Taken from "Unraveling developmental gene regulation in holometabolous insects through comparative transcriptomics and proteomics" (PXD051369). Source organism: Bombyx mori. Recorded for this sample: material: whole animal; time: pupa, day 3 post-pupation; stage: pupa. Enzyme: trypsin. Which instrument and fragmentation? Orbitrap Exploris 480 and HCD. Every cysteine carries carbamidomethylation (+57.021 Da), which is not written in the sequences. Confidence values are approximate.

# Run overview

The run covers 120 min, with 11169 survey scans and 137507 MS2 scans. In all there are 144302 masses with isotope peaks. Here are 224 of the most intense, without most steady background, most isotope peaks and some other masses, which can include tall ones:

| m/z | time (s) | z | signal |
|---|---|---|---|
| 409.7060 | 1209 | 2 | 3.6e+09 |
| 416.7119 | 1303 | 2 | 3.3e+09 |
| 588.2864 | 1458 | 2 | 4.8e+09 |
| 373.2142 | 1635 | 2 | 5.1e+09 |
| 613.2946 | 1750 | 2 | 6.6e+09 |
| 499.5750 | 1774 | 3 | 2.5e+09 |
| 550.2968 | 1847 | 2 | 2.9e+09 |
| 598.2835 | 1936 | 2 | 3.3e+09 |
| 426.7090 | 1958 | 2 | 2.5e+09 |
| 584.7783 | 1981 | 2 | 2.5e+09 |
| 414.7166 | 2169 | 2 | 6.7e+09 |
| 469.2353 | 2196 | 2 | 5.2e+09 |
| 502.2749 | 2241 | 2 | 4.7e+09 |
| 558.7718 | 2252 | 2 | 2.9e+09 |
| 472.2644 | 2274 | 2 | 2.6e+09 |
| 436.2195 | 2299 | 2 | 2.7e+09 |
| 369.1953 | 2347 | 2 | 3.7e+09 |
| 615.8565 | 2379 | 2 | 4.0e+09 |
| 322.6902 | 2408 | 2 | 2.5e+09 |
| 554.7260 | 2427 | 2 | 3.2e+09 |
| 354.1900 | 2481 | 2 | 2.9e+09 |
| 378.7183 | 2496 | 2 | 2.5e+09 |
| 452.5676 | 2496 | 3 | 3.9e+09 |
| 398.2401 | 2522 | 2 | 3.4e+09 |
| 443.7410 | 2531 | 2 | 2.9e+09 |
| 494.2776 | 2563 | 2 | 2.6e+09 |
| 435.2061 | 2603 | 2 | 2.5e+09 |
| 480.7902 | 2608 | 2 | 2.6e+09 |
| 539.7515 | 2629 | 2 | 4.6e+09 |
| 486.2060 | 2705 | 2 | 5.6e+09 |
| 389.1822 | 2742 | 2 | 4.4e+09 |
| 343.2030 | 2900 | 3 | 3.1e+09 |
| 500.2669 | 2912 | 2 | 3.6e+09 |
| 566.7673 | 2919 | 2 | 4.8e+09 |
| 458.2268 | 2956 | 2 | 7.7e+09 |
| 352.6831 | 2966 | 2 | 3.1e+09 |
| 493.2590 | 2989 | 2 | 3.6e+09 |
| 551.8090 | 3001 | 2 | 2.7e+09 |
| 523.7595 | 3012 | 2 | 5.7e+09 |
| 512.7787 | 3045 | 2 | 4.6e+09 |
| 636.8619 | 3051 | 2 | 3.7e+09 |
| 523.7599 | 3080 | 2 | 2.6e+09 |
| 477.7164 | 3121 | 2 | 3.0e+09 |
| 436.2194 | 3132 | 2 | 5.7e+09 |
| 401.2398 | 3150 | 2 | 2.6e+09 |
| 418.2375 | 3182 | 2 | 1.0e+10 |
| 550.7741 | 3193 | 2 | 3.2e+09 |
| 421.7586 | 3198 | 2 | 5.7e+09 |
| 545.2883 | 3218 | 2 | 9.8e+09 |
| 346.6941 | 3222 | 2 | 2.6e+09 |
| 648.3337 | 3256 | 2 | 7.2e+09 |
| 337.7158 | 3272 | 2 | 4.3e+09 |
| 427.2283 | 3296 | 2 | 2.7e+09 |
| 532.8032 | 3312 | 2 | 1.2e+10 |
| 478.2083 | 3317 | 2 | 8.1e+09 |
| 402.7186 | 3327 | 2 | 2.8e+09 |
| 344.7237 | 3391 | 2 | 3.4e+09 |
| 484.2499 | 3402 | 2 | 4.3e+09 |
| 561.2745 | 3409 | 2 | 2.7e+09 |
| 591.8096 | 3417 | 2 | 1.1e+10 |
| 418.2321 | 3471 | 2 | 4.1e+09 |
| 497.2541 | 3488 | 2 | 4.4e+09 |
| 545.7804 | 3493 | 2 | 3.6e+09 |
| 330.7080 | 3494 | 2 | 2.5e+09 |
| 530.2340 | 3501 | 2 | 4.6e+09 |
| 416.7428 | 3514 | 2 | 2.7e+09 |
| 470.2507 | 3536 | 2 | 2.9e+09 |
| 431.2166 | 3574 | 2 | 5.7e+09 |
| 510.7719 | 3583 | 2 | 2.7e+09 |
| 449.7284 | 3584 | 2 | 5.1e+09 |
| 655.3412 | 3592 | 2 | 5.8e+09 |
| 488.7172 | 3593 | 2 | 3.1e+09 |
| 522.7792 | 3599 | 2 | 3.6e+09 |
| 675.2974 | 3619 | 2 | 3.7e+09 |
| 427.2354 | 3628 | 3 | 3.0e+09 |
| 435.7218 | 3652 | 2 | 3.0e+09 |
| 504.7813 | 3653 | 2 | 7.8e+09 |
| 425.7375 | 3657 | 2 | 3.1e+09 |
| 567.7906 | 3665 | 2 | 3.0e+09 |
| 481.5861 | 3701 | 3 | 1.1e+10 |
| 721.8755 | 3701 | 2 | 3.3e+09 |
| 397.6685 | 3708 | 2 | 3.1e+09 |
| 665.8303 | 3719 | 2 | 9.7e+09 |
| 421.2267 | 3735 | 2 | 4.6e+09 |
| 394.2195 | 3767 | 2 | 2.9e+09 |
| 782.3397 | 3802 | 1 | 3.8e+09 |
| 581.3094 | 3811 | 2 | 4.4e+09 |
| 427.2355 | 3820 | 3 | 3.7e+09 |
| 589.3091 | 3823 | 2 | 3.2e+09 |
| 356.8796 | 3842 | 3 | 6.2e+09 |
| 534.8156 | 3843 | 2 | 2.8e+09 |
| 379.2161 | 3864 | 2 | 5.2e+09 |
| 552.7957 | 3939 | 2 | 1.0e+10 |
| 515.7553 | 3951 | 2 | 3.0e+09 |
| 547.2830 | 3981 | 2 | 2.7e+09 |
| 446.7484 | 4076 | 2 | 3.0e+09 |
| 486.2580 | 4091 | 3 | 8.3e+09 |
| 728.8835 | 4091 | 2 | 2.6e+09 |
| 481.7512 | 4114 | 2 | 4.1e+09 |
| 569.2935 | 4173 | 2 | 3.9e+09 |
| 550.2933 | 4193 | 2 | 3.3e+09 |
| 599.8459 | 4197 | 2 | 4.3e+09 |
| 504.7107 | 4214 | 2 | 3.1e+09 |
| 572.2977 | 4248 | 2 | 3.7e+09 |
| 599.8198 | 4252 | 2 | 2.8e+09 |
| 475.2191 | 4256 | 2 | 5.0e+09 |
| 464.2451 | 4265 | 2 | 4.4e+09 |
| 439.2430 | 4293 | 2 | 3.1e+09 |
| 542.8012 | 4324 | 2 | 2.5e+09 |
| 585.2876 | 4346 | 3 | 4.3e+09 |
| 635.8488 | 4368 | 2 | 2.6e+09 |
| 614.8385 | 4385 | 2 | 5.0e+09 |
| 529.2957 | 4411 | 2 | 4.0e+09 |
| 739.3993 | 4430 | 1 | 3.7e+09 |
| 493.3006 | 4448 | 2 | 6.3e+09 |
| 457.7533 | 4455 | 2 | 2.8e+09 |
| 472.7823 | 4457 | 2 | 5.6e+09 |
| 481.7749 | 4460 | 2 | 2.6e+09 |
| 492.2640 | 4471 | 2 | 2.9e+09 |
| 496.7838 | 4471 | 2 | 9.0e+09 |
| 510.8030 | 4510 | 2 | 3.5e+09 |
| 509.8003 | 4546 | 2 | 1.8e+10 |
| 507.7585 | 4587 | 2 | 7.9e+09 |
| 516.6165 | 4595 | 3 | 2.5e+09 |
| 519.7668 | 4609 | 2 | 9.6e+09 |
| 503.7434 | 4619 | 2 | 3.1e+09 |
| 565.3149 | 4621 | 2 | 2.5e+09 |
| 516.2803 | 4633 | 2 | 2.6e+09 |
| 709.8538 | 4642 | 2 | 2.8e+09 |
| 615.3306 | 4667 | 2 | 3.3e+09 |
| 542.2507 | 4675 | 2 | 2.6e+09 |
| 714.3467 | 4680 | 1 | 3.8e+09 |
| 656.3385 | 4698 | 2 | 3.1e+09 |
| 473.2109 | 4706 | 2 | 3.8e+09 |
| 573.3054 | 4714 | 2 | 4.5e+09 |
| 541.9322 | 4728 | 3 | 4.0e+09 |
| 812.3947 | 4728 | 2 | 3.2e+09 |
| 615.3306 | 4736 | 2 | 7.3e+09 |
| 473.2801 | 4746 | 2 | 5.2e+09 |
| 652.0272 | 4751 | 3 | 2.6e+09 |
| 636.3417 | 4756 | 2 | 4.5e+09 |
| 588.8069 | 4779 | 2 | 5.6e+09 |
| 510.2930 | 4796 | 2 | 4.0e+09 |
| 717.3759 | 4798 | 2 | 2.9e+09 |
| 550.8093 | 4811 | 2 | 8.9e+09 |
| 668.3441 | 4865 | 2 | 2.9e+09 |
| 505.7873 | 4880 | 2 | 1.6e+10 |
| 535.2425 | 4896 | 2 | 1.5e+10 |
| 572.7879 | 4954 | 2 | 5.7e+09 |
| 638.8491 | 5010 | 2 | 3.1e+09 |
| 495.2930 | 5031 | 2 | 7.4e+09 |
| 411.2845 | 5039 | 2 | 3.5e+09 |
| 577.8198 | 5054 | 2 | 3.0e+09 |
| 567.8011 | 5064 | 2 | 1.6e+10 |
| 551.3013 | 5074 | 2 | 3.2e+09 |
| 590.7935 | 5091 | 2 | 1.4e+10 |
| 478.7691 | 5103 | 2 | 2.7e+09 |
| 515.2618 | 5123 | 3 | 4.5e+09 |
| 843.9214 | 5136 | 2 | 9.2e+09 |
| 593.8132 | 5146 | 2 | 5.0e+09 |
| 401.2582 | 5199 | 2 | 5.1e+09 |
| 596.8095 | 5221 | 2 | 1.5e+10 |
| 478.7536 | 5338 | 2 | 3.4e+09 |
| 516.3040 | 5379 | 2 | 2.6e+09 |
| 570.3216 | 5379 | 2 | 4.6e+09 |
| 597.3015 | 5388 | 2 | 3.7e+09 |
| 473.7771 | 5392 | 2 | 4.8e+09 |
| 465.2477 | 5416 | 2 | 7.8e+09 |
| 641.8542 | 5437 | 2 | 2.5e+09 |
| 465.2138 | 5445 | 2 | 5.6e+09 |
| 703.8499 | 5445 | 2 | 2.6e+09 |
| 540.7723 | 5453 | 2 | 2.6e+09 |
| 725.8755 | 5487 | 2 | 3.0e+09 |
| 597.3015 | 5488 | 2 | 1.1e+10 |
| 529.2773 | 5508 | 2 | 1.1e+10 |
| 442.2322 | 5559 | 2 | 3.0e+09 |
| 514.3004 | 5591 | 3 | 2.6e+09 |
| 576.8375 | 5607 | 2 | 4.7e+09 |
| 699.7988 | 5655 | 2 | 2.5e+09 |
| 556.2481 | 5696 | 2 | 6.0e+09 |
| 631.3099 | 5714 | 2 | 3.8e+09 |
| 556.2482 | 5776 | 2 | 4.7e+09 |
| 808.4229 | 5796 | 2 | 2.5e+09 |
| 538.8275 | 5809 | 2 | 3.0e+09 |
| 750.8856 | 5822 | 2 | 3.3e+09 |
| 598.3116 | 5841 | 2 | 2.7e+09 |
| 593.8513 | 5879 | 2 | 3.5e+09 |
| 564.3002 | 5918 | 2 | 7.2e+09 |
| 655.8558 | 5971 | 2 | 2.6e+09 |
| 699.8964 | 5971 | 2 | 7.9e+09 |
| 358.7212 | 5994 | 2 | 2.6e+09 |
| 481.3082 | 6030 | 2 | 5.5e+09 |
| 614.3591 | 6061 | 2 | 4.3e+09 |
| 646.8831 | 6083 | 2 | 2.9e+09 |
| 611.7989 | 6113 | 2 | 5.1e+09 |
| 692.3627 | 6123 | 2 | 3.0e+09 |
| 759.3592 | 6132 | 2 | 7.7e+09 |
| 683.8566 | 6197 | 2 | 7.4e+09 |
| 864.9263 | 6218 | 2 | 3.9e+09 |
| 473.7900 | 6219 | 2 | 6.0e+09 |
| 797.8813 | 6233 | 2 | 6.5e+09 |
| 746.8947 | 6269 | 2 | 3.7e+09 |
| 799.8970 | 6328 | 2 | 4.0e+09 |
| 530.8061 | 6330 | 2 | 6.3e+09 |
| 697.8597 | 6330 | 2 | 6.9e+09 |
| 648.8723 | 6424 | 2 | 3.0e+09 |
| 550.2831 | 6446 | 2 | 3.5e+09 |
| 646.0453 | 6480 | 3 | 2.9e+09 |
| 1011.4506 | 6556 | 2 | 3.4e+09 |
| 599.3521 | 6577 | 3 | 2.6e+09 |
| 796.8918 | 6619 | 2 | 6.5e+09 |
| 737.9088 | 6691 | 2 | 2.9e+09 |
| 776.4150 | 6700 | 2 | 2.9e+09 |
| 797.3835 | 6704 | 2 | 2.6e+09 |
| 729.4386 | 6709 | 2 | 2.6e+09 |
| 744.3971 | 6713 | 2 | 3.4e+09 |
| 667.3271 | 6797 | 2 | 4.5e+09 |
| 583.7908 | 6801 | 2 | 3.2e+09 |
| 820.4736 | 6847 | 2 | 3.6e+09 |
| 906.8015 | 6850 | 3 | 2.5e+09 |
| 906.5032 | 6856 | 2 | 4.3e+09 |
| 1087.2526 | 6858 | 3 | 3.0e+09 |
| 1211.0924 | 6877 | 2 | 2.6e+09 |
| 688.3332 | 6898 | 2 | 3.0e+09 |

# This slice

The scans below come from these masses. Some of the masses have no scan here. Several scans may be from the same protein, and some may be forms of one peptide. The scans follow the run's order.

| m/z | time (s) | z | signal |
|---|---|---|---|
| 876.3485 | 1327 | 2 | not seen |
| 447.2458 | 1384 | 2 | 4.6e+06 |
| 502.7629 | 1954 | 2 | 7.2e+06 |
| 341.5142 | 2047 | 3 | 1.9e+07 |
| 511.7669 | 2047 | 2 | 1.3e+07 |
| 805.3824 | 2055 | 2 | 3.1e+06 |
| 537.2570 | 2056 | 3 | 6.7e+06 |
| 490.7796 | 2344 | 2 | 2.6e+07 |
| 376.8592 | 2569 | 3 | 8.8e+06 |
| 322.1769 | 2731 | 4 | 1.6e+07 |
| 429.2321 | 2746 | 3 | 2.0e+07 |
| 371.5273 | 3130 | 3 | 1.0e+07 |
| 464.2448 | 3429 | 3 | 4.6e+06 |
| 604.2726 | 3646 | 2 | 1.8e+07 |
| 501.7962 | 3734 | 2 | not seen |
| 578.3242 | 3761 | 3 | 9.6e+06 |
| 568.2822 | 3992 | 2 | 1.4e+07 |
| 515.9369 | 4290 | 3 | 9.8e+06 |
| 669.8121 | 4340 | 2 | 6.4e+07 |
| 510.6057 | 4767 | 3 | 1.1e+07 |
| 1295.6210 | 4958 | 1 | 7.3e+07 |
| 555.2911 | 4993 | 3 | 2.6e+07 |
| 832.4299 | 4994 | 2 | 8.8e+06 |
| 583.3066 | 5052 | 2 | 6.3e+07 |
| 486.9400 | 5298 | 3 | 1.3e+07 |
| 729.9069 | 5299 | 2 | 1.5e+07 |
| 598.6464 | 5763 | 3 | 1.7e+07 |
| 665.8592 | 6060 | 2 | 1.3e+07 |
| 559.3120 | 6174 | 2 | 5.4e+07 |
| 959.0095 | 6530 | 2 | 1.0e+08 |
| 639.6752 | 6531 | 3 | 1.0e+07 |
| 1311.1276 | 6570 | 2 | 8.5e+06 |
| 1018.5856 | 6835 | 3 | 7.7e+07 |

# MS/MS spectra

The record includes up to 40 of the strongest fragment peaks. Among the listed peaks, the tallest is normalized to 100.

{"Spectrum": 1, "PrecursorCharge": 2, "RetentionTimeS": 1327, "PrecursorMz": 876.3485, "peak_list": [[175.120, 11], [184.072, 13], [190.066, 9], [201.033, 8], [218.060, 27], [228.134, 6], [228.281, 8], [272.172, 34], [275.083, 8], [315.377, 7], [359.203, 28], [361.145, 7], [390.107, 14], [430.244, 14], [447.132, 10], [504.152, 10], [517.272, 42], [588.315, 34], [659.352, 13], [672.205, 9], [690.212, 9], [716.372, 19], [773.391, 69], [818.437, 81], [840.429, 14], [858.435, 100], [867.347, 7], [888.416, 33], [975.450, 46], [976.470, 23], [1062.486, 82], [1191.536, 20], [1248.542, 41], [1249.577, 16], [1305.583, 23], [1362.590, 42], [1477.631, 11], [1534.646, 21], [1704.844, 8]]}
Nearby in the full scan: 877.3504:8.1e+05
Ranking:
* GCGDGGGESSDGGAASASPR [confident]
Explained peaks:
mz,ion
175.120,y1
190.066,a2
218.060,b2
272.172,y2
275.083,b3
359.203,y3
390.107,b4
430.244,y4
447.132,b5
504.152,b6
517.272,y5
588.315,y6
659.352,y7
672.205,b8-H2O
690.212,b8
716.372,y8
773.391,y9
867.347,precursor-H2O(2+)
888.416,y10
975.450,y11
1062.486,y12
1191.536,y13
1248.542,y14
1305.583,y15
1362.590,y16
1477.631,y17
1534.646,y18

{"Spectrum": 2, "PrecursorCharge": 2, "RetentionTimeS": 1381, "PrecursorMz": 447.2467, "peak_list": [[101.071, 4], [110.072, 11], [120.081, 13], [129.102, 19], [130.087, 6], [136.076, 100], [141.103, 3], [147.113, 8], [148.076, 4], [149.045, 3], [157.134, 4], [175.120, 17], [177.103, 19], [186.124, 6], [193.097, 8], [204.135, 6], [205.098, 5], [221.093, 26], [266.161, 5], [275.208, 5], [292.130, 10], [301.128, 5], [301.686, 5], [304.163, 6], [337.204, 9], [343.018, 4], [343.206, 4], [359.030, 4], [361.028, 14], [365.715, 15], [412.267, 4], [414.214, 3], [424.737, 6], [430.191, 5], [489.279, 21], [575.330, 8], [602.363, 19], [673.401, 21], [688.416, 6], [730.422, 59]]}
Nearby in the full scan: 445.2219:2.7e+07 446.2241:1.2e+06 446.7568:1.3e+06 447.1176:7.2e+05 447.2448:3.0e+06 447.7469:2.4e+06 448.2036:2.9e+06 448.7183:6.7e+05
Ranking: unknown

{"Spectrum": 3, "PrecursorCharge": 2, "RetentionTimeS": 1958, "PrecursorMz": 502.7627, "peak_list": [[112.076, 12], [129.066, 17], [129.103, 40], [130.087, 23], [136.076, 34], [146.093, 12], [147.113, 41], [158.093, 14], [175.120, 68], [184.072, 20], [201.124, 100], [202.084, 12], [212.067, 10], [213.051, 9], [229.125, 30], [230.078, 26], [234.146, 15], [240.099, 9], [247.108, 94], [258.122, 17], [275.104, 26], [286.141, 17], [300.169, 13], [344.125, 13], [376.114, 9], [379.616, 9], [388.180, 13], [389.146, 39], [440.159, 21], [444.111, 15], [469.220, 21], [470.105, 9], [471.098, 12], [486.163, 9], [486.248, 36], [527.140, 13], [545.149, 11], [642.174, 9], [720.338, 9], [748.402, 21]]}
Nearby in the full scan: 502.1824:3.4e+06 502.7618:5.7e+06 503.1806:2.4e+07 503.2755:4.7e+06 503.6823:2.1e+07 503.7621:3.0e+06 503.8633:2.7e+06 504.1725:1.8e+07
Ranking:
* QQPYNNLK [probable]
Explained peaks:
mz,ion
129.103,y1-H2O
130.087,y1-NH3
136.076,imm(Y)
147.113,y1
240.099,b2-NH3
748.402,y6

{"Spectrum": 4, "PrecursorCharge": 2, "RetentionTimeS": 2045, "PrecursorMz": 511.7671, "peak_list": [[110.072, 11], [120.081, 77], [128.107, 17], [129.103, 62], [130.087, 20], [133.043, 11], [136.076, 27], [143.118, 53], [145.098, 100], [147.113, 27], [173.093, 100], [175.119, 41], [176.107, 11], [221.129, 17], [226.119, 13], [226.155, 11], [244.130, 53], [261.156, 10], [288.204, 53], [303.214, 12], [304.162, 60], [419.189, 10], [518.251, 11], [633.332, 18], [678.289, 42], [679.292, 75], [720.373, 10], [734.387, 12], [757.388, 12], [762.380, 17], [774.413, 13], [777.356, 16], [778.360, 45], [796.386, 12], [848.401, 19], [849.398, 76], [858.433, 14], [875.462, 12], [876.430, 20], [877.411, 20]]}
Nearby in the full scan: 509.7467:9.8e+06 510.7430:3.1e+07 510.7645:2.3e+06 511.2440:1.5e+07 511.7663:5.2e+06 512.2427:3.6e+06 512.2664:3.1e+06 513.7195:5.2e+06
Ranking:
* FTLRDENK [confident]
Explained peaks:
mz,ion
120.081,imm(F)
129.103,y1-H2O
130.087,y1-NH3
147.113,y1
221.129,a2
244.130,y2-NH3
261.156,y2
633.332,b5
734.387,a6
757.388,y6-NH3
762.380,b6
774.413,y6
858.433,y7-NH3
875.462,y7
876.430,b7
Further peaks fit a co-eluting peptide: TAAVCVDER, 2+, precursor 510.74. Ions: b2 173.093, y1 175.119, y2 304.162, y3 419.189, y5 678.289, y6 777.356, y7 848.401

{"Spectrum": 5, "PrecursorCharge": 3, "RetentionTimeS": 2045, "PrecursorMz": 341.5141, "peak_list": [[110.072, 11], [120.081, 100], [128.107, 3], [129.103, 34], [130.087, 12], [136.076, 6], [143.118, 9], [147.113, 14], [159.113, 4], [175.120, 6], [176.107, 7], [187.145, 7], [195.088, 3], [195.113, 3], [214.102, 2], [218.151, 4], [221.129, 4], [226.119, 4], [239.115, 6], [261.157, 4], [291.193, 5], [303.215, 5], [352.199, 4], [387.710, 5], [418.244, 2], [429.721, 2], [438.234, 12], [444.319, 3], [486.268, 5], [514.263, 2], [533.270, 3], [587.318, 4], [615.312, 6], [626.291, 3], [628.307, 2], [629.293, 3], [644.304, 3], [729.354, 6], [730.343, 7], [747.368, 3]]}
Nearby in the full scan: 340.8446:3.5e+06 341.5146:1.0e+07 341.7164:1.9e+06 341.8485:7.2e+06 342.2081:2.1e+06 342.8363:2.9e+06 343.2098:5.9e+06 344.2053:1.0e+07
Ranking:
* FTLRDENK [confident]
Explained peaks:
mz,ion
120.081,imm(F)
129.103,y1-H2O
130.087,y1-NH3
147.113,y1
221.129,a2
261.157,y2
387.710,y6(2+)
429.721,y7-NH3(2+)
438.234,y7(2+)
486.268,internal TLRD
514.263,internal LRDE
644.304,y5-NH3

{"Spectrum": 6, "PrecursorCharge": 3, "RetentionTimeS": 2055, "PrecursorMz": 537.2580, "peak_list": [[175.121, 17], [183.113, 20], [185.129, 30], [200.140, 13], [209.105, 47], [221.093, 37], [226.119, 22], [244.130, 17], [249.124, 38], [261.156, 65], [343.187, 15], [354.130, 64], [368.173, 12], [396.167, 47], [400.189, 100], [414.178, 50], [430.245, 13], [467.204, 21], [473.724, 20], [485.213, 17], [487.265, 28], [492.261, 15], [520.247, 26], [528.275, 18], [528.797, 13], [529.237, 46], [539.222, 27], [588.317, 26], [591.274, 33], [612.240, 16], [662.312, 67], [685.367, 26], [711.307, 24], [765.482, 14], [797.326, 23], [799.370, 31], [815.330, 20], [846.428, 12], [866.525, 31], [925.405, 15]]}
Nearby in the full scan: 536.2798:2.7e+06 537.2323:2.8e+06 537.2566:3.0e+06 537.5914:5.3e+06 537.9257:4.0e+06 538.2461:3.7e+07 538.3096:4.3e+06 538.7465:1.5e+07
Ranking:
* SASNHDVVDPTGPGTR [probable]
Explained peaks:
mz,ion
175.121,y1
343.187,y7(2+)
430.245,y4
487.265,y5
588.317,y6
612.240,b6
685.367,y7
711.307,b7
925.405,b9

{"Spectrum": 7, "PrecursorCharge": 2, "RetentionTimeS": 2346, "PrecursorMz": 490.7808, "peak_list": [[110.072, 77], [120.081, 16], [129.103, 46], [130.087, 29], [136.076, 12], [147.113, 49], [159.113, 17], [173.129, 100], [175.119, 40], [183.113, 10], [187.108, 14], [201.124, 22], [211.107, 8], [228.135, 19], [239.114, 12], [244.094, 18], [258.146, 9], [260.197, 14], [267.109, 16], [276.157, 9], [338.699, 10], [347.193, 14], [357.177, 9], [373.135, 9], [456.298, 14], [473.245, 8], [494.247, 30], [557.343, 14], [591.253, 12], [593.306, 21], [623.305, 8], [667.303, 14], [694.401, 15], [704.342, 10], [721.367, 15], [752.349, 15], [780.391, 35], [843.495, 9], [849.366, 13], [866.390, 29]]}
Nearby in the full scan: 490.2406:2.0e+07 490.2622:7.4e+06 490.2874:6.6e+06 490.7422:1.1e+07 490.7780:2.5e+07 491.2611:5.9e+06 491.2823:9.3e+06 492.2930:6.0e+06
Ranking:
* HENIVQLK [confident]
Explained peaks:
mz,ion
110.072,imm(H)
129.103,y1-H2O
130.087,y1-NH3
147.113,y1
239.114,a2
260.197,y2
267.109,b2
593.306,b5
704.342,b6-NH3
721.367,b6
843.495,y7
Further peaks fit a co-eluting peptide: INEEFAEK, 2+, precursor 490.24. Ions: b2 228.135, y2 276.157, y3 347.193, b3 357.177, y5 623.305, y6 752.349, y7 866.390

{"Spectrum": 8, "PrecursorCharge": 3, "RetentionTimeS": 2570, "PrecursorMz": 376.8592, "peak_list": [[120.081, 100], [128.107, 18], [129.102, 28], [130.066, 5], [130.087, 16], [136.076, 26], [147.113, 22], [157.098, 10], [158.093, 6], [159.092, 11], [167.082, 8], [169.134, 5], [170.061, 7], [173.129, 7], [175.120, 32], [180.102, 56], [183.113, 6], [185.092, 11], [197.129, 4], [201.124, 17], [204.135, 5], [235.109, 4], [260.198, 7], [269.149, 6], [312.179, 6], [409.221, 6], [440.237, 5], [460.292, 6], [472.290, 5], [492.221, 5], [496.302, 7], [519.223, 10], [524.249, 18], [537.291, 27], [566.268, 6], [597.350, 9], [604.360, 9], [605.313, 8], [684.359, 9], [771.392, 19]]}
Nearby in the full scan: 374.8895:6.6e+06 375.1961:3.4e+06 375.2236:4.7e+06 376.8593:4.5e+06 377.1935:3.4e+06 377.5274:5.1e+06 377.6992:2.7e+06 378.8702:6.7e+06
Ranking:
* LM(+15.99)PSFPQHR [confident]
Explained peaks:
mz,ion
120.081,imm(F)
158.093,y1-NH3
175.120,y1
197.129,b2-CH4SO
269.149,y4(2+)
312.179,y2
440.237,y3
537.291,y4
684.359,y5
771.392,y6

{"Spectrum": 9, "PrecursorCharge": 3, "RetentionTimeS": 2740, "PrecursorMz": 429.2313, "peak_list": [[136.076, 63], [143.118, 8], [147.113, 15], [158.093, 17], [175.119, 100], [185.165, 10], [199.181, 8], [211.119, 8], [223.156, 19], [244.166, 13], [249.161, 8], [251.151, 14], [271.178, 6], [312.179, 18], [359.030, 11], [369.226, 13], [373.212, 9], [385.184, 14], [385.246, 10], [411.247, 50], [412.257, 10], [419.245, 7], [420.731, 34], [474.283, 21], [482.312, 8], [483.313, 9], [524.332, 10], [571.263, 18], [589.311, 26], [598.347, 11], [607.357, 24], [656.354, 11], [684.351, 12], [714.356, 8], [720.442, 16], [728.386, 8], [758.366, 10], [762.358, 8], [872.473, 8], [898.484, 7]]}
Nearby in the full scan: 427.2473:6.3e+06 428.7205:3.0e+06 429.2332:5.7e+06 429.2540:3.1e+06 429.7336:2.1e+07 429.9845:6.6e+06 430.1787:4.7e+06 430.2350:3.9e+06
Ranking:
* YLHSNFIVHR [confident]
Explained peaks:
mz,ion
136.076,imm(Y)
158.093,y1-NH3
175.119,y1
223.156,internal LH-CO
249.161,a2
251.151,internal LH
312.179,y2
411.247,y3
524.332,y4
762.358,b6
872.473,y7

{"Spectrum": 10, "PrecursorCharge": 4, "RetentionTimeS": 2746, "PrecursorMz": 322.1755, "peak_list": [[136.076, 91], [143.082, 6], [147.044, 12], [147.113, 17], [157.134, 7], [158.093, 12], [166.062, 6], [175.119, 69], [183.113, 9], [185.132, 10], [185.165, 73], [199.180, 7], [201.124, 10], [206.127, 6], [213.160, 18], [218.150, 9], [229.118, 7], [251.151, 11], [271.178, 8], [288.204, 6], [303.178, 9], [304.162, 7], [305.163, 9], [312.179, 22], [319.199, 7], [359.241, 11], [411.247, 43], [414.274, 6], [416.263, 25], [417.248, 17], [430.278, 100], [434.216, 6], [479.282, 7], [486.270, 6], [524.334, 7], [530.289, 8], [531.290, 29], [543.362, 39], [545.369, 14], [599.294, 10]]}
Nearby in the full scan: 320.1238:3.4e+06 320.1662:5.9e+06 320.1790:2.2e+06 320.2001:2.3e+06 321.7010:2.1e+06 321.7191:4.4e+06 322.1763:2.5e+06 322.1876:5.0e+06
Same neutral mass as scan 9, at another charge and at about the same time. Recurring here: scan 9's y1, y2, y3 and y4.
Ranking:
* YLHSNFIVHR [probable]
Explained peaks:
mz,ion
136.076,imm(Y)
158.093,y1-NH3
175.119,y1
206.127,y3(2+)
312.179,y2
411.247,y3
524.334,y4

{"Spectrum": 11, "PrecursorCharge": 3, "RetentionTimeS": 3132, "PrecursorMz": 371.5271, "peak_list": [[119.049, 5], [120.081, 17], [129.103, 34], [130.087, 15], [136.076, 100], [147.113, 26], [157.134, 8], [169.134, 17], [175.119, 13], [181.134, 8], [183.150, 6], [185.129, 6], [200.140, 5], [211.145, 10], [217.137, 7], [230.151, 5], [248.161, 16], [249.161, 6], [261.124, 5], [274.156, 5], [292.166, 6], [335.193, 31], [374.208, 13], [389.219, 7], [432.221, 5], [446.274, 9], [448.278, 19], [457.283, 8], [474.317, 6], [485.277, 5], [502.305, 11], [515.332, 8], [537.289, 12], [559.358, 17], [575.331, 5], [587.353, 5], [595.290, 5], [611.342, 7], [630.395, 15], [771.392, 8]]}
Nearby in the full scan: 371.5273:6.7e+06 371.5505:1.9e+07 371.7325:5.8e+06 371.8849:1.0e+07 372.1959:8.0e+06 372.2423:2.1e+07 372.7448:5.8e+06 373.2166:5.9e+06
Compared with scan 8, this peptide measures about 16.00 Da lighter. Recurring here: scan 8's y1, y4 and y6.
Ranking:
* LMPSFPQHR [probable]
Explained peaks:
mz,ion
120.081,imm(F)
175.119,y1
217.137,a2
537.289,y4
771.392,y6
Further peaks fit a co-eluting peptide: KYPLYLSTK, 3+, precursor 371.55. Ions: y1 147.113, y2 248.161, b2 292.166, y3 335.193, b3 389.219, y4 448.278, b4 502.305, y5 611.342

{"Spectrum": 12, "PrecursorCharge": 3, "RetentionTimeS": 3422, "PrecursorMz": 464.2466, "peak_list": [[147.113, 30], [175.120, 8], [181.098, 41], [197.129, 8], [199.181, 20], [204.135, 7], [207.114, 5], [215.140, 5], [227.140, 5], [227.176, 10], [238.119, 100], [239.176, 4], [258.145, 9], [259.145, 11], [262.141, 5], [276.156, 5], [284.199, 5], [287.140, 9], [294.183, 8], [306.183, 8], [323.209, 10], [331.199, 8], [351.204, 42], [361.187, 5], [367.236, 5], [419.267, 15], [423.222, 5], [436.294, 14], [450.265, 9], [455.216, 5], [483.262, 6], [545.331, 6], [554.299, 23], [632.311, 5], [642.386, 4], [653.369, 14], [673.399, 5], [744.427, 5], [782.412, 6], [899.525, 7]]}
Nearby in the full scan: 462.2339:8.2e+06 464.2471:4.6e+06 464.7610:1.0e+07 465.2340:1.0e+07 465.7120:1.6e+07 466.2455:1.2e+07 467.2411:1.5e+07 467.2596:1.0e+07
Ranking:
* TM(+15.99)EIPEKDILGK selected as M+1 [unlikely]
Explained peaks:
mz,ion
147.113,y1
204.135,y2
450.265,y8(2+)
545.331,y5
899.525,y8

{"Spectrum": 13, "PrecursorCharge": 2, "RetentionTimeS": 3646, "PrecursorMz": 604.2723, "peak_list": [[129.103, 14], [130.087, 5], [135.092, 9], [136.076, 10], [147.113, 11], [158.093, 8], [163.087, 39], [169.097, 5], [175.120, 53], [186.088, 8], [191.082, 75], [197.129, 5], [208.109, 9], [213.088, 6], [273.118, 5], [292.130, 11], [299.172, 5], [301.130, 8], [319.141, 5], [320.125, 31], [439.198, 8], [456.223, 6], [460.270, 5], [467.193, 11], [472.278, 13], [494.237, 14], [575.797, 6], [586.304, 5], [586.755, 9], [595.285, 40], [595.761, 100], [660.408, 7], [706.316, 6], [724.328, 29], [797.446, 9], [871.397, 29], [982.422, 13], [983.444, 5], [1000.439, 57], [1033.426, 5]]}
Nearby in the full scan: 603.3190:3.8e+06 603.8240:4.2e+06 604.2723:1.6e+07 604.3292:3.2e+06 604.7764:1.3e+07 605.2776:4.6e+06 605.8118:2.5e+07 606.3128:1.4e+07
Ranking: no reliable match

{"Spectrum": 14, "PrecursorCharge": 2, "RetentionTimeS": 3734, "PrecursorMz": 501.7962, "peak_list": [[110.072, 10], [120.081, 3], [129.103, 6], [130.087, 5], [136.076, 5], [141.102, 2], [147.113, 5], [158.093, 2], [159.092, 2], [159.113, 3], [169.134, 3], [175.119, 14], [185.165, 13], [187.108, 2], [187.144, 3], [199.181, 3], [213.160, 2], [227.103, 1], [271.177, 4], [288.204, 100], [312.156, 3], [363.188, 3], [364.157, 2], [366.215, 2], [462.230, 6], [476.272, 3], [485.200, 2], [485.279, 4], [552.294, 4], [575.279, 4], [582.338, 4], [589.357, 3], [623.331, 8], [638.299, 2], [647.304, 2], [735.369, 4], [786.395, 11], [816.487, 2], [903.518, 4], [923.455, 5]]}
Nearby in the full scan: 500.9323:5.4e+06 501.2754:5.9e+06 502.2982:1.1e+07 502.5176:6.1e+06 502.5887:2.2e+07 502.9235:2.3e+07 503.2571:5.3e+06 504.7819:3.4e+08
Ranking:
* VSNLLLTDK [probable]
Explained peaks:
mz,ion
129.103,y1-H2O
130.087,y1-NH3
147.113,y1
159.113,a2
187.108,b2
363.188,y3
476.272,y4
589.357,y5
816.487,y7
903.518,y8

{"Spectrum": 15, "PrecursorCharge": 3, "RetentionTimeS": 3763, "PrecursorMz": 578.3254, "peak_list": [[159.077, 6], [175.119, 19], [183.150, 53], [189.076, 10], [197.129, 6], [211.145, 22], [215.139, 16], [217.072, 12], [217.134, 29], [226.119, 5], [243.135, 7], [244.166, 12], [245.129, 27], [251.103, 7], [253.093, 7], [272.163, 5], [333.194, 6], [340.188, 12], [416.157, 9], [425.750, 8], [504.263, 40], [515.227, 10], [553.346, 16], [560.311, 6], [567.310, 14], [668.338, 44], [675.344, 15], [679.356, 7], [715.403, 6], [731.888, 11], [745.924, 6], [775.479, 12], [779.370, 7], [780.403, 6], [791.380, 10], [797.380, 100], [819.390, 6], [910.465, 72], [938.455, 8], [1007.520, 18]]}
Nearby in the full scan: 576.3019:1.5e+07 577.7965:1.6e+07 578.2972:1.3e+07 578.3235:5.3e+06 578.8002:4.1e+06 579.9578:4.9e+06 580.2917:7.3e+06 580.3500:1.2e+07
Ranking:
* ELLIRPAPEGGEVQPK [unlikely]
Explained peaks:
mz,ion
215.139,a2
243.135,b2
244.166,y2
567.310,b11(2+)
745.924,y14(2+)
775.479,b7-H2O
Further peaks fit a co-eluting peptide: FPIEYTQTR, 2+, precursor 577.79. Ions: y1 175.119, b2 245.129, y5 668.338, y6 797.380, y7 910.465, y8 1007.520

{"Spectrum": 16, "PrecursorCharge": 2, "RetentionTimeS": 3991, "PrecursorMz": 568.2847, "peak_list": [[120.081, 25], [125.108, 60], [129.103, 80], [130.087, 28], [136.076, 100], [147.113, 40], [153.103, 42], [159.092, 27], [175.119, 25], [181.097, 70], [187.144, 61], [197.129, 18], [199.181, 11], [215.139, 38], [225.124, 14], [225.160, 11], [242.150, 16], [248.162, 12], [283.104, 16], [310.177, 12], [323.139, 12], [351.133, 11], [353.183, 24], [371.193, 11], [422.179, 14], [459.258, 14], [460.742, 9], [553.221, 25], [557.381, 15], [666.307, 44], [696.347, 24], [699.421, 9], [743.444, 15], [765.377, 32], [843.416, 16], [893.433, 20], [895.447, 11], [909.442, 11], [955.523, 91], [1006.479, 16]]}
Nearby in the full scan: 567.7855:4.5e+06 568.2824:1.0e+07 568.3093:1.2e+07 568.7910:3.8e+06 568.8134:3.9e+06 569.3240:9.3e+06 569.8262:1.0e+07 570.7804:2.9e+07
Ranking:
* EIQVLMSCR [confident]
Explained peaks:
mz,ion
175.119,y1
215.139,a2
225.124,b2-H2O
353.183,b3-H2O
371.193,b3
422.179,y3
553.221,y4
666.307,y5
765.377,y6
893.433,y7

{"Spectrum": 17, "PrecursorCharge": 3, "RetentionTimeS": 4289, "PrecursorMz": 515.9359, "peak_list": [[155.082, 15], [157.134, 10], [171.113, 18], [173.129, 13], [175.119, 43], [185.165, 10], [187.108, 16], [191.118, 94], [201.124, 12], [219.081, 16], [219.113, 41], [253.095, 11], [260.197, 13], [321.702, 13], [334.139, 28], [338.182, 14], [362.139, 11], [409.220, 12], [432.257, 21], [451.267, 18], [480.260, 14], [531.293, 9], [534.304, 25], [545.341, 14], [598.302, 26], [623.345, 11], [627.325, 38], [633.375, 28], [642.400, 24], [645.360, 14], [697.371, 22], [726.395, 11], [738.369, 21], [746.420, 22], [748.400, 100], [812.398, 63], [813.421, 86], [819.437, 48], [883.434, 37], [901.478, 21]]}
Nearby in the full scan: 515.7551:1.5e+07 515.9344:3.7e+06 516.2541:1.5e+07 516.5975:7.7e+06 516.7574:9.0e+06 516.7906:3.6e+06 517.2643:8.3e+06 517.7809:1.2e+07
Ranking:
* M(+15.99)DVEKDGLPLSGLR [probable]
Explained peaks:
mz,ion
175.119,y1
321.702,y6(2+)
362.139,b3
432.257,y4
545.341,y5
642.400,y6
Further peaks fit a co-eluting peptide: FADVM(+15.99)IYR, 2+, precursor 515.76. Ions: b2 219.113, b3 334.139, y2 338.182, y3 451.267, y4 598.302, y5 697.371, y6 812.398, y7 883.434

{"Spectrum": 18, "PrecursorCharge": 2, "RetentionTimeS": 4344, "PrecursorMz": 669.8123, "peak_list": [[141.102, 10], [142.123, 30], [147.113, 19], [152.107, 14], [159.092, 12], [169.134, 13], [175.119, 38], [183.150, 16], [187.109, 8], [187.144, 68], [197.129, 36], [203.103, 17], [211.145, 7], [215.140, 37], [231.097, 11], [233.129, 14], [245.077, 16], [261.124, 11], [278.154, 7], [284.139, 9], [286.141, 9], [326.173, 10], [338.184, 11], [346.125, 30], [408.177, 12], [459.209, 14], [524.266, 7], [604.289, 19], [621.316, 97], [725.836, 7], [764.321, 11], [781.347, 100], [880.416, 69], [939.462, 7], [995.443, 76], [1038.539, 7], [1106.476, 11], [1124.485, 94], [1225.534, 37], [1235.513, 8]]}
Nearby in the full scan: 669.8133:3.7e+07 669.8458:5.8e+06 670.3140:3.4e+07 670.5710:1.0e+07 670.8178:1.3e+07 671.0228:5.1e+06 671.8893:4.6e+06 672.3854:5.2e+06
Ranking:
* LTEDVCPWYR [confident]
Explained peaks:
mz,ion
159.092,imm(W)
175.119,y1
187.144,a2
197.129,b2-H2O
203.103,internal TE-CO
215.140,b2
231.097,internal TE
245.077,internal ED
284.139,internal PW
326.173,b3-H2O
338.184,y2
346.125,internal TED
459.209,b4
524.266,y3
604.289,y4-NH3
621.316,y4
764.321,y5-NH3
781.347,y5
880.416,y6
995.443,y7
1106.476,y8-H2O
1124.485,y8
1225.534,y9

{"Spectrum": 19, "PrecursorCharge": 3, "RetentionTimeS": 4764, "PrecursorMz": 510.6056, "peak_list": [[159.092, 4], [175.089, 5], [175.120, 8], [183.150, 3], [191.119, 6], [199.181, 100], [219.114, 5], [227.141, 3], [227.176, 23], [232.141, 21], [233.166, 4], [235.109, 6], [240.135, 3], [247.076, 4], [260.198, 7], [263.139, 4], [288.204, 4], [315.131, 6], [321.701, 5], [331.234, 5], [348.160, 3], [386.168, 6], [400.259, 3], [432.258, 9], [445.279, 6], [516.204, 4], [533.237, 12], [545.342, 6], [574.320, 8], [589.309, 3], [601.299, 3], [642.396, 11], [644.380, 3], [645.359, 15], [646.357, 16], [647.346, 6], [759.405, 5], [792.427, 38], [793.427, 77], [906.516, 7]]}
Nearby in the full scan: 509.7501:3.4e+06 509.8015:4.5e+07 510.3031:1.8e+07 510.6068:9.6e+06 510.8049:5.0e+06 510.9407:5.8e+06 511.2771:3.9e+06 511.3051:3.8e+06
Against scan 17, this peptide measures about 15.99 Da lighter. The peaks in common include that scan's y1, y4, y5, y6 and y6(2+).
Ranking:
* MDVEKDGLPLSGLR [probable]
Explained peaks:
mz,ion
175.120,y1
247.076,b2
288.204,y2
321.701,y6(2+)
432.258,y4
545.342,y5
642.396,y6
Further peaks fit a co-eluting peptide: LIFAENAIK, 2+, precursor 509.80. Ions: b2 227.176, y2 260.198, y3 331.234, y4 445.279, y5 574.320, y6 645.359, b7 759.405, y7 792.427

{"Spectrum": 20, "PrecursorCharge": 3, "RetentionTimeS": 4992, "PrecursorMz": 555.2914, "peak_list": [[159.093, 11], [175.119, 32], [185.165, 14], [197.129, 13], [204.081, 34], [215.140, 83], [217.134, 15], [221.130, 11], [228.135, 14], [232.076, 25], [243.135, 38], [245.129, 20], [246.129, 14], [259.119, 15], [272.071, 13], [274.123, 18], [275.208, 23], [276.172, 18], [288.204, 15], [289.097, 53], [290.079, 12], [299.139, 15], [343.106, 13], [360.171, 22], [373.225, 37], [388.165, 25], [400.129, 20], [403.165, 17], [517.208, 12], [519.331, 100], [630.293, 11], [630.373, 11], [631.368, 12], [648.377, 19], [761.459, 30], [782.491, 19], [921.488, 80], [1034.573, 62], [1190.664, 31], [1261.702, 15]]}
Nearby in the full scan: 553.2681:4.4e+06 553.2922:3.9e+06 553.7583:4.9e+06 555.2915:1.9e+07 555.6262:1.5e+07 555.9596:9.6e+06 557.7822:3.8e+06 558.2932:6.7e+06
Ranking:
* IECAGVICLEPFKK [confident]
Explained peaks:
mz,ion
204.081,internal CA-CO
215.140,a2
217.134,internal PF-CO
228.135,internal AGV
232.076,internal CA
243.135,b2
245.129,internal PF
246.129,internal IC-CO
274.123,internal IC
275.208,y2
276.172,internal FK
289.097,internal CAG
373.225,internal PFK
388.165,internal CAGV
403.165,b3
519.331,y4
630.293,b6
648.377,y5
761.459,y6
921.488,y7
1034.573,y8
1190.664,y10
1261.702,y11

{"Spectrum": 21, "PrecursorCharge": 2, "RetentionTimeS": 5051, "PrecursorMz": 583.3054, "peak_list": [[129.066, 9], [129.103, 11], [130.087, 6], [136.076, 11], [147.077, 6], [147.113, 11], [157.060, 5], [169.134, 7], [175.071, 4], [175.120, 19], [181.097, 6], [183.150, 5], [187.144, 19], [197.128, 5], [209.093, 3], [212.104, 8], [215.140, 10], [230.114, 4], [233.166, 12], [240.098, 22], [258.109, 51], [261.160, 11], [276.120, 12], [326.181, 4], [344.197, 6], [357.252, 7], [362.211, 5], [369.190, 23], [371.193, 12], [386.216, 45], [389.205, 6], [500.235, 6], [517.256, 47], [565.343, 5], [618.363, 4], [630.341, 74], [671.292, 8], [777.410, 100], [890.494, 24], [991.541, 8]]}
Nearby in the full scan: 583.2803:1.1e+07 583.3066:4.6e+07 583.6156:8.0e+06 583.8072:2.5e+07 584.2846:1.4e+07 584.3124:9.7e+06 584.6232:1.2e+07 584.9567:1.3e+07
Ranking:
* SSTLFLMPNR [confident]
Explained peaks:
mz,ion
147.077,a2
157.060,b2-H2O
175.071,b2
175.120,y1
187.144,internal TL-CO
197.128,internal TL-H2O
212.104,internal PN
215.140,internal TL
233.166,internal LF-CO
258.109,b3-H2O
261.160,internal LF
276.120,b3
344.197,internal TLF-H2O
362.211,internal TLF
369.190,y3-NH3
371.193,b4-H2O
386.216,y3
389.205,b4
517.256,y4
630.341,y5
777.410,y6
890.494,y7
991.541,y8

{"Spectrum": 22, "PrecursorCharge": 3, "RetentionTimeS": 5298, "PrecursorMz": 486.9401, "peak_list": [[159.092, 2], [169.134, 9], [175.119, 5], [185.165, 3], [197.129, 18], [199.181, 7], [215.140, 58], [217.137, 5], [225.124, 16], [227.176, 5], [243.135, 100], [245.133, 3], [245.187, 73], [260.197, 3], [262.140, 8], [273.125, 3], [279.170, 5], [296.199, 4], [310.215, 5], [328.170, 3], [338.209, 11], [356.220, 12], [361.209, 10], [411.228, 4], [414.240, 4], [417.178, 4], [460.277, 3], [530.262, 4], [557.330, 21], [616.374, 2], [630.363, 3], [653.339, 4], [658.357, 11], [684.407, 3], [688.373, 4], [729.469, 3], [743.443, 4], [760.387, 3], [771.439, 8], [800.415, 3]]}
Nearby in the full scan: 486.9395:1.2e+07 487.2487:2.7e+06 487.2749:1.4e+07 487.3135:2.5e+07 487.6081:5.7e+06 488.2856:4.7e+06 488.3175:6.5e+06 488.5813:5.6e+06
Ranking:
* KIDGPFIMPVVDK [confident]
Explained peaks:
mz,ion
262.140,y2
279.170,y5(2+)
361.209,y3
414.240,b4
460.277,y4
557.330,y5
630.363,a6
658.357,b6
688.373,y6
743.443,a7
771.439,b7

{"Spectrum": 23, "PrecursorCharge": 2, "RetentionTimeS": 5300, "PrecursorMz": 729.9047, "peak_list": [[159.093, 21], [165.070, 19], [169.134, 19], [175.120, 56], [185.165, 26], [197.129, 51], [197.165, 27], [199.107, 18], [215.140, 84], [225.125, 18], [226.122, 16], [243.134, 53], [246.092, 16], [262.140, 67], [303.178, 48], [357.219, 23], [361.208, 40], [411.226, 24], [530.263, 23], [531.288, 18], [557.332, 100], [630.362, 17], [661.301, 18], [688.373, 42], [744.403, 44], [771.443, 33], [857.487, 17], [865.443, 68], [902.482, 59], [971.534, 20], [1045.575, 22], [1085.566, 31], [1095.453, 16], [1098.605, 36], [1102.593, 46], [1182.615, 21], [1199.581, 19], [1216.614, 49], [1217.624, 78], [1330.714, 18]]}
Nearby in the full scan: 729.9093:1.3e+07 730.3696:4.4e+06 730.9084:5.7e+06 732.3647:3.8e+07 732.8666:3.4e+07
Same neutral mass as scan 22, in a different charge state and at about the same time. Shared peaks include that scan's b7, y2, y3, y5 and y6.
Ranking:
* KIDGPFIMPVVDK [confident]
Explained peaks:
mz,ion
169.134,internal PV-CO
197.129,internal PV
262.140,y2
357.219,b3
361.208,y3
411.226,internal PVVD
557.332,y5
688.373,y6
771.443,b7
902.482,b8
1045.575,y9
1085.566,y10-NH3
1098.605,b10
1102.593,y10
1217.624,y11
1330.714,y12

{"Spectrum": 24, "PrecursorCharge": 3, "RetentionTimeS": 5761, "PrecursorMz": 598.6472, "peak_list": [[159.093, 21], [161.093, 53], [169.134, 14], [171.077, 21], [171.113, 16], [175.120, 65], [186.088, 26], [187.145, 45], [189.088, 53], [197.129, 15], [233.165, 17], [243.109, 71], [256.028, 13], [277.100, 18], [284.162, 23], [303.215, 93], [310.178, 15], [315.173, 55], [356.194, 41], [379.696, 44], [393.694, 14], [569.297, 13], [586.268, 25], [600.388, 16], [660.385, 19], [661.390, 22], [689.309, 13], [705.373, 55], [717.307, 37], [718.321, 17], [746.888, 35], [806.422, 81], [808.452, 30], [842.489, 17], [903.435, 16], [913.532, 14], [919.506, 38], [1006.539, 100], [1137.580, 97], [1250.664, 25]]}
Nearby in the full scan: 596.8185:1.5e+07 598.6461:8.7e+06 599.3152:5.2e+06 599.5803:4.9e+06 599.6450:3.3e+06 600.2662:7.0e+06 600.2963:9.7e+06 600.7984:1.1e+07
Ranking:
* STIGGQIMSLTGMVDKR [confident]
Explained peaks:
mz,ion
161.093,a2
171.077,b2-H2O
171.113,internal IG
175.120,y1
186.088,internal GQ
189.088,b2
243.109,internal GGQ
284.162,b3-H2O
303.215,y2
356.194,internal IGGQ
569.297,y10(2+)
705.373,y6
746.888,y14(2+)
806.422,y7
919.506,y8
1006.539,y9
1137.580,y10
1250.664,y11

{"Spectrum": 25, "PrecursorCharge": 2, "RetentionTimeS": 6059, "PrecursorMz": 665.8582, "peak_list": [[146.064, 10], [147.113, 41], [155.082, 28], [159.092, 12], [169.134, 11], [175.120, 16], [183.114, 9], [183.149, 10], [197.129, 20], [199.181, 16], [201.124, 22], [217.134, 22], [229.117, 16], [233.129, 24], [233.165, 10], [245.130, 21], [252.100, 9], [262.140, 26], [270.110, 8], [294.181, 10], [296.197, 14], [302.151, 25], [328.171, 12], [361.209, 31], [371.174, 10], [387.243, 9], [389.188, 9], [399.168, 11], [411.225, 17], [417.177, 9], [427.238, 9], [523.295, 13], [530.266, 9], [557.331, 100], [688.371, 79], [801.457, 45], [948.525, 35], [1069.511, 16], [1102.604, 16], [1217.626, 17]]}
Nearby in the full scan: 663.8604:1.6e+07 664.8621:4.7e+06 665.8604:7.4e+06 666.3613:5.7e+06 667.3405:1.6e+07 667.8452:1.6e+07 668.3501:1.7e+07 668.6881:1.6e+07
Relative to scan 23, this peptide measures about 128.09 Da lighter. Recurring here: that scan's y2, y3, y5, y6, y10 and y11.
Ranking:
* IDGPFIMPVVDK [confident]
Explained peaks:
mz,ion
147.113,y1
155.082,internal GP
169.134,internal PV-CO
197.129,internal PV
201.124,a2
217.134,internal PF-CO
229.117,b2
245.130,internal PF
262.140,y2
270.110,internal DGP
296.197,internal PVV
302.151,internal GPF
328.171,internal MPV
361.209,y3
411.225,internal PVVD
417.177,internal DGPF
427.238,internal MPVV
523.295,y9(2+)
530.266,b5
557.331,y5
688.371,y6
801.457,y7
948.525,y8
1102.604,y10
1217.626,y11

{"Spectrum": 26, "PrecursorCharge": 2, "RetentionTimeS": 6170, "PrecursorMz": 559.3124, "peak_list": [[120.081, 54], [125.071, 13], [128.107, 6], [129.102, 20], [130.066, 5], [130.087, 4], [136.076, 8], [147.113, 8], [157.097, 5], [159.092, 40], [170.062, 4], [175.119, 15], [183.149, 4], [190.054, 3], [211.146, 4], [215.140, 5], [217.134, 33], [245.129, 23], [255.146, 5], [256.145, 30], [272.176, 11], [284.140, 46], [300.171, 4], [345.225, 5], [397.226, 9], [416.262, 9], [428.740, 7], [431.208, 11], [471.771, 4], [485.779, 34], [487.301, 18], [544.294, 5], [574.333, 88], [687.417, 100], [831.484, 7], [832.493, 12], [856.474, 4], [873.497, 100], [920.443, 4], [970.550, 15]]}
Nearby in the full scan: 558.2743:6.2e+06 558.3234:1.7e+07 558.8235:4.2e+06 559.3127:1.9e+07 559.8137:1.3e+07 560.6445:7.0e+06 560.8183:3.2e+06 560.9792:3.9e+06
Ranking:
* FPWLSAAGLR [confident]
Explained peaks:
mz,ion
120.081,imm(F)
159.092,imm(W)
175.119,y1
217.134,a2
245.129,b2
256.145,internal PW-CO
272.176,internal WL-CO
284.140,internal PW
300.171,internal WL
345.225,y3
397.226,internal PWL
416.262,y4
428.740,y8-NH3(2+)
431.208,b3
485.779,y9(2+)
487.301,y5
544.294,b4
574.333,y6
687.417,y7
856.474,y8-NH3
873.497,y8
970.550,y9

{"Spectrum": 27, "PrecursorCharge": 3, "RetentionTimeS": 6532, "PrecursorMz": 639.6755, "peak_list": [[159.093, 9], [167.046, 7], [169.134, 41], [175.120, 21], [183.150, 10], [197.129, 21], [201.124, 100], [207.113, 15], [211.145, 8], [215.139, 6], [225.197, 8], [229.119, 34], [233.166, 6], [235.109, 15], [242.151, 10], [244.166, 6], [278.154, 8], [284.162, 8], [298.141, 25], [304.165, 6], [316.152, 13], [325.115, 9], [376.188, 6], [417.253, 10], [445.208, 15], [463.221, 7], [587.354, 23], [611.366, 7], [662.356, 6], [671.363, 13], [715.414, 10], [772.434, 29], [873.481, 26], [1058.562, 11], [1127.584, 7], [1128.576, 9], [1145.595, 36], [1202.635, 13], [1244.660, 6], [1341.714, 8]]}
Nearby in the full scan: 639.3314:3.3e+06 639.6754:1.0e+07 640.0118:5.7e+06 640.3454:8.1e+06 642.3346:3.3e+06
Ranking:
* DLSFLPVSGQTGQGLLER [confident]
Explained peaks:
mz,ion
169.134,internal PV-CO
175.120,y1
183.150,internal LP-CO
197.129,internal PV
201.124,a2
207.113,internal SF-CO
211.145,internal LP
229.119,b2
235.109,internal SF
284.162,internal PVS
298.141,b3-H2O
304.165,y2
316.152,b3
417.253,y3
445.208,b4-H2O
463.221,b4
587.354,y5
662.356,y13-H2O(2+)
671.363,y13(2+)
715.414,y6
772.434,b7
873.481,y8
1058.562,y10
1127.584,b11-H2O
1128.576,b11-NH3
1145.595,b11
1244.660,y12
1341.714,y13

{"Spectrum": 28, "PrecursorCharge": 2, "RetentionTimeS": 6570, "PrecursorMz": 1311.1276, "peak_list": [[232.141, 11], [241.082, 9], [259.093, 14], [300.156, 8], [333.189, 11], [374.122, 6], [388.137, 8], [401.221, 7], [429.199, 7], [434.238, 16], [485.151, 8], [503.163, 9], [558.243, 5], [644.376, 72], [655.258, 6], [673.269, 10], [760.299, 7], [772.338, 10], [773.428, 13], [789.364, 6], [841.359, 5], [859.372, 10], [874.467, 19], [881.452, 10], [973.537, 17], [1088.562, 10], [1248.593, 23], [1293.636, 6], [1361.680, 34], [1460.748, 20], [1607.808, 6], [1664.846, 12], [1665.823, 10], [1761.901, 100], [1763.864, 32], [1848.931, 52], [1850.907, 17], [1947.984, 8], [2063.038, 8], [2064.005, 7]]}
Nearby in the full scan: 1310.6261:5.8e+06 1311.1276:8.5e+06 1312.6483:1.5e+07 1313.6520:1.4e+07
Ranking:
* GIEEEDVSPGFVLCDVTEPITTGR selected as M+1 [confident]
Explained peaks:
mz,ion
232.141,y2
241.082,internal EE-H2O
259.093,internal EE
300.156,b3
333.189,y3
374.122,internal EED
388.137,internal EEE
401.221,internal PGFV
429.199,b4
434.238,y4
503.163,internal EEED
558.243,b5
644.376,y6
655.258,b6-H2O
673.269,b6
772.338,b7
841.359,b8-H2O
859.372,b8
874.467,y8
881.452,y16(2+)
973.537,y9
1088.562,y10
1248.593,y11
1361.680,y12
1460.748,y13
1607.808,y14
1664.846,y15
1761.901,y16
1848.931,y17
1947.984,y18
2063.038,y19

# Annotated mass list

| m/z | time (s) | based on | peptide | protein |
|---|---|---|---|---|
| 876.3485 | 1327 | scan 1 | GCGDGGGESSDGGAASASPR | Eukaryotic peptide chain release factor GTP-binding subunit (Q2F6A7) |
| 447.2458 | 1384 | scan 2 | not assigned | - |
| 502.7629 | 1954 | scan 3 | QQPYNNLK | Cdc2-related kinase (O17508) |
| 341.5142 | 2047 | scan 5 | FTLRDENK | Eukaryotic peptide chain release factor GTP-binding subunit (Q2F6A7) |
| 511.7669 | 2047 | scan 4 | FTLRDENK | Eukaryotic peptide chain release factor GTP-binding subunit (Q2F6A7) |
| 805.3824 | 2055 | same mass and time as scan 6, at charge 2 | SASNHDVVDPTGPGTR | Cdc2-related kinase (O17508) |
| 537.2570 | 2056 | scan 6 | SASNHDVVDPTGPGTR | Cdc2-related kinase (O17508) |
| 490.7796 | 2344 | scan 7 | HENIVQLK | Cdc2-related kinase (O17508) |
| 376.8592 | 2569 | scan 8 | LM(+15.99)PSFPQHR | Cdc2-related kinase (O17508) |
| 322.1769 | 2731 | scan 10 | YLHSNFIVHR | Cdc2-related kinase (O17508) |
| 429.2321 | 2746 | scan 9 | YLHSNFIVHR | Cdc2-related kinase (O17508) |
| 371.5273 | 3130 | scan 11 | LMPSFPQHR | Cdc2-related kinase (O17508) |
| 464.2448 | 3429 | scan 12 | TM(+15.99)EIPEKDILGK selected as M+1 (only a guess) | Cdc2-related kinase (O17508), if the peptide is right |
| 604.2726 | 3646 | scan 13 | not assigned | - |
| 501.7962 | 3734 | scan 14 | VSNLLLTDK | Cdc2-related kinase (O17508) |
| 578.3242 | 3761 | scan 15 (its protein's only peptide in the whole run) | ELLIRPAPEGGEVQPK (only a guess) | [histone H3]-dimethyl-L-lysine(9) demethylase (A0A8R2AXE5), if the peptide is right (rests on one peptide) |
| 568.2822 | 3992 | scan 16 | EIQVLMSCR | Cdc2-related kinase (O17508) |
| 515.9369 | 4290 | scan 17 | M(+15.99)DVEKDGLPLSGLR | Cdc2-related kinase (O17508) |
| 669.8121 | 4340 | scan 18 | LTEDVCPWYR | Eukaryotic peptide chain release factor GTP-binding subunit (Q2F6A7) |
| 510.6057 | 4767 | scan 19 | MDVEKDGLPLSGLR | Cdc2-related kinase (O17508) |
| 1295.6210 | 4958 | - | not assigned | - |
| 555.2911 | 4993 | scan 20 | IECAGVICLEPFKK | Eukaryotic peptide chain release factor GTP-binding subunit (Q2F6A7) |
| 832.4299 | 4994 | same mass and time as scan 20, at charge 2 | IECAGVICLEPFKK | Eukaryotic peptide chain release factor GTP-binding subunit (Q2F6A7) |
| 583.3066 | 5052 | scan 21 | SSTLFLMPNR | Eukaryotic peptide chain release factor GTP-binding subunit (Q2F6A7) |
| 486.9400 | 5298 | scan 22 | KIDGPFIMPVVDK | Eukaryotic peptide chain release factor GTP-binding subunit (Q2F6A7) |
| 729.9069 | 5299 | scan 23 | KIDGPFIMPVVDK | Eukaryotic peptide chain release factor GTP-binding subunit (Q2F6A7) |
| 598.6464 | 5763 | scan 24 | STIGGQIMSLTGMVDKR | Eukaryotic peptide chain release factor GTP-binding subunit (Q2F6A7) |
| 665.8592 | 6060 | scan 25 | IDGPFIMPVVDK | Eukaryotic peptide chain release factor GTP-binding subunit (Q2F6A7) |
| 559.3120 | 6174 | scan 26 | FPWLSAAGLR | Cdc2-related kinase (O17508) |
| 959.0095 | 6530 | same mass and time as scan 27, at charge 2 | DLSFLPVSGQTGQGLLER | Eukaryotic peptide chain release factor GTP-binding subunit (Q2F6A7) |
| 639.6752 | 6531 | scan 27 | DLSFLPVSGQTGQGLLER | Eukaryotic peptide chain release factor GTP-binding subunit (Q2F6A7) |
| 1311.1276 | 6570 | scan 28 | GIEEEDVSPGFVLCDVTEPITTGR selected as M+1 | Eukaryotic peptide chain release factor GTP-binding subunit (Q2F6A7) |
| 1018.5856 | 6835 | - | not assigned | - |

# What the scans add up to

- Scans 1, 4, 5, 18, 20, 21, 22, 23, 24, 25, 27 and 28: 10 peptides of Eukaryotic peptide chain release factor GTP-binding subunit (692806, Q2F6A7). These scans cover residues 80-99, 193-209, 360-387, 404-416, 436-445, 475-498, 564-577 and 584-591 of its 603 residues.
- Scans 3, 6, 7, 8, 9, 10, 11, 14, 16, 17, 19 and 26: 9 peptides of Cdc2-related kinase (692764, O17508). These scans cover residues 8-23, 86-116, 167-176, 180-188, 293-300, 303-312 and 348-356 of its 404 residues. Scan 12 may belong here too.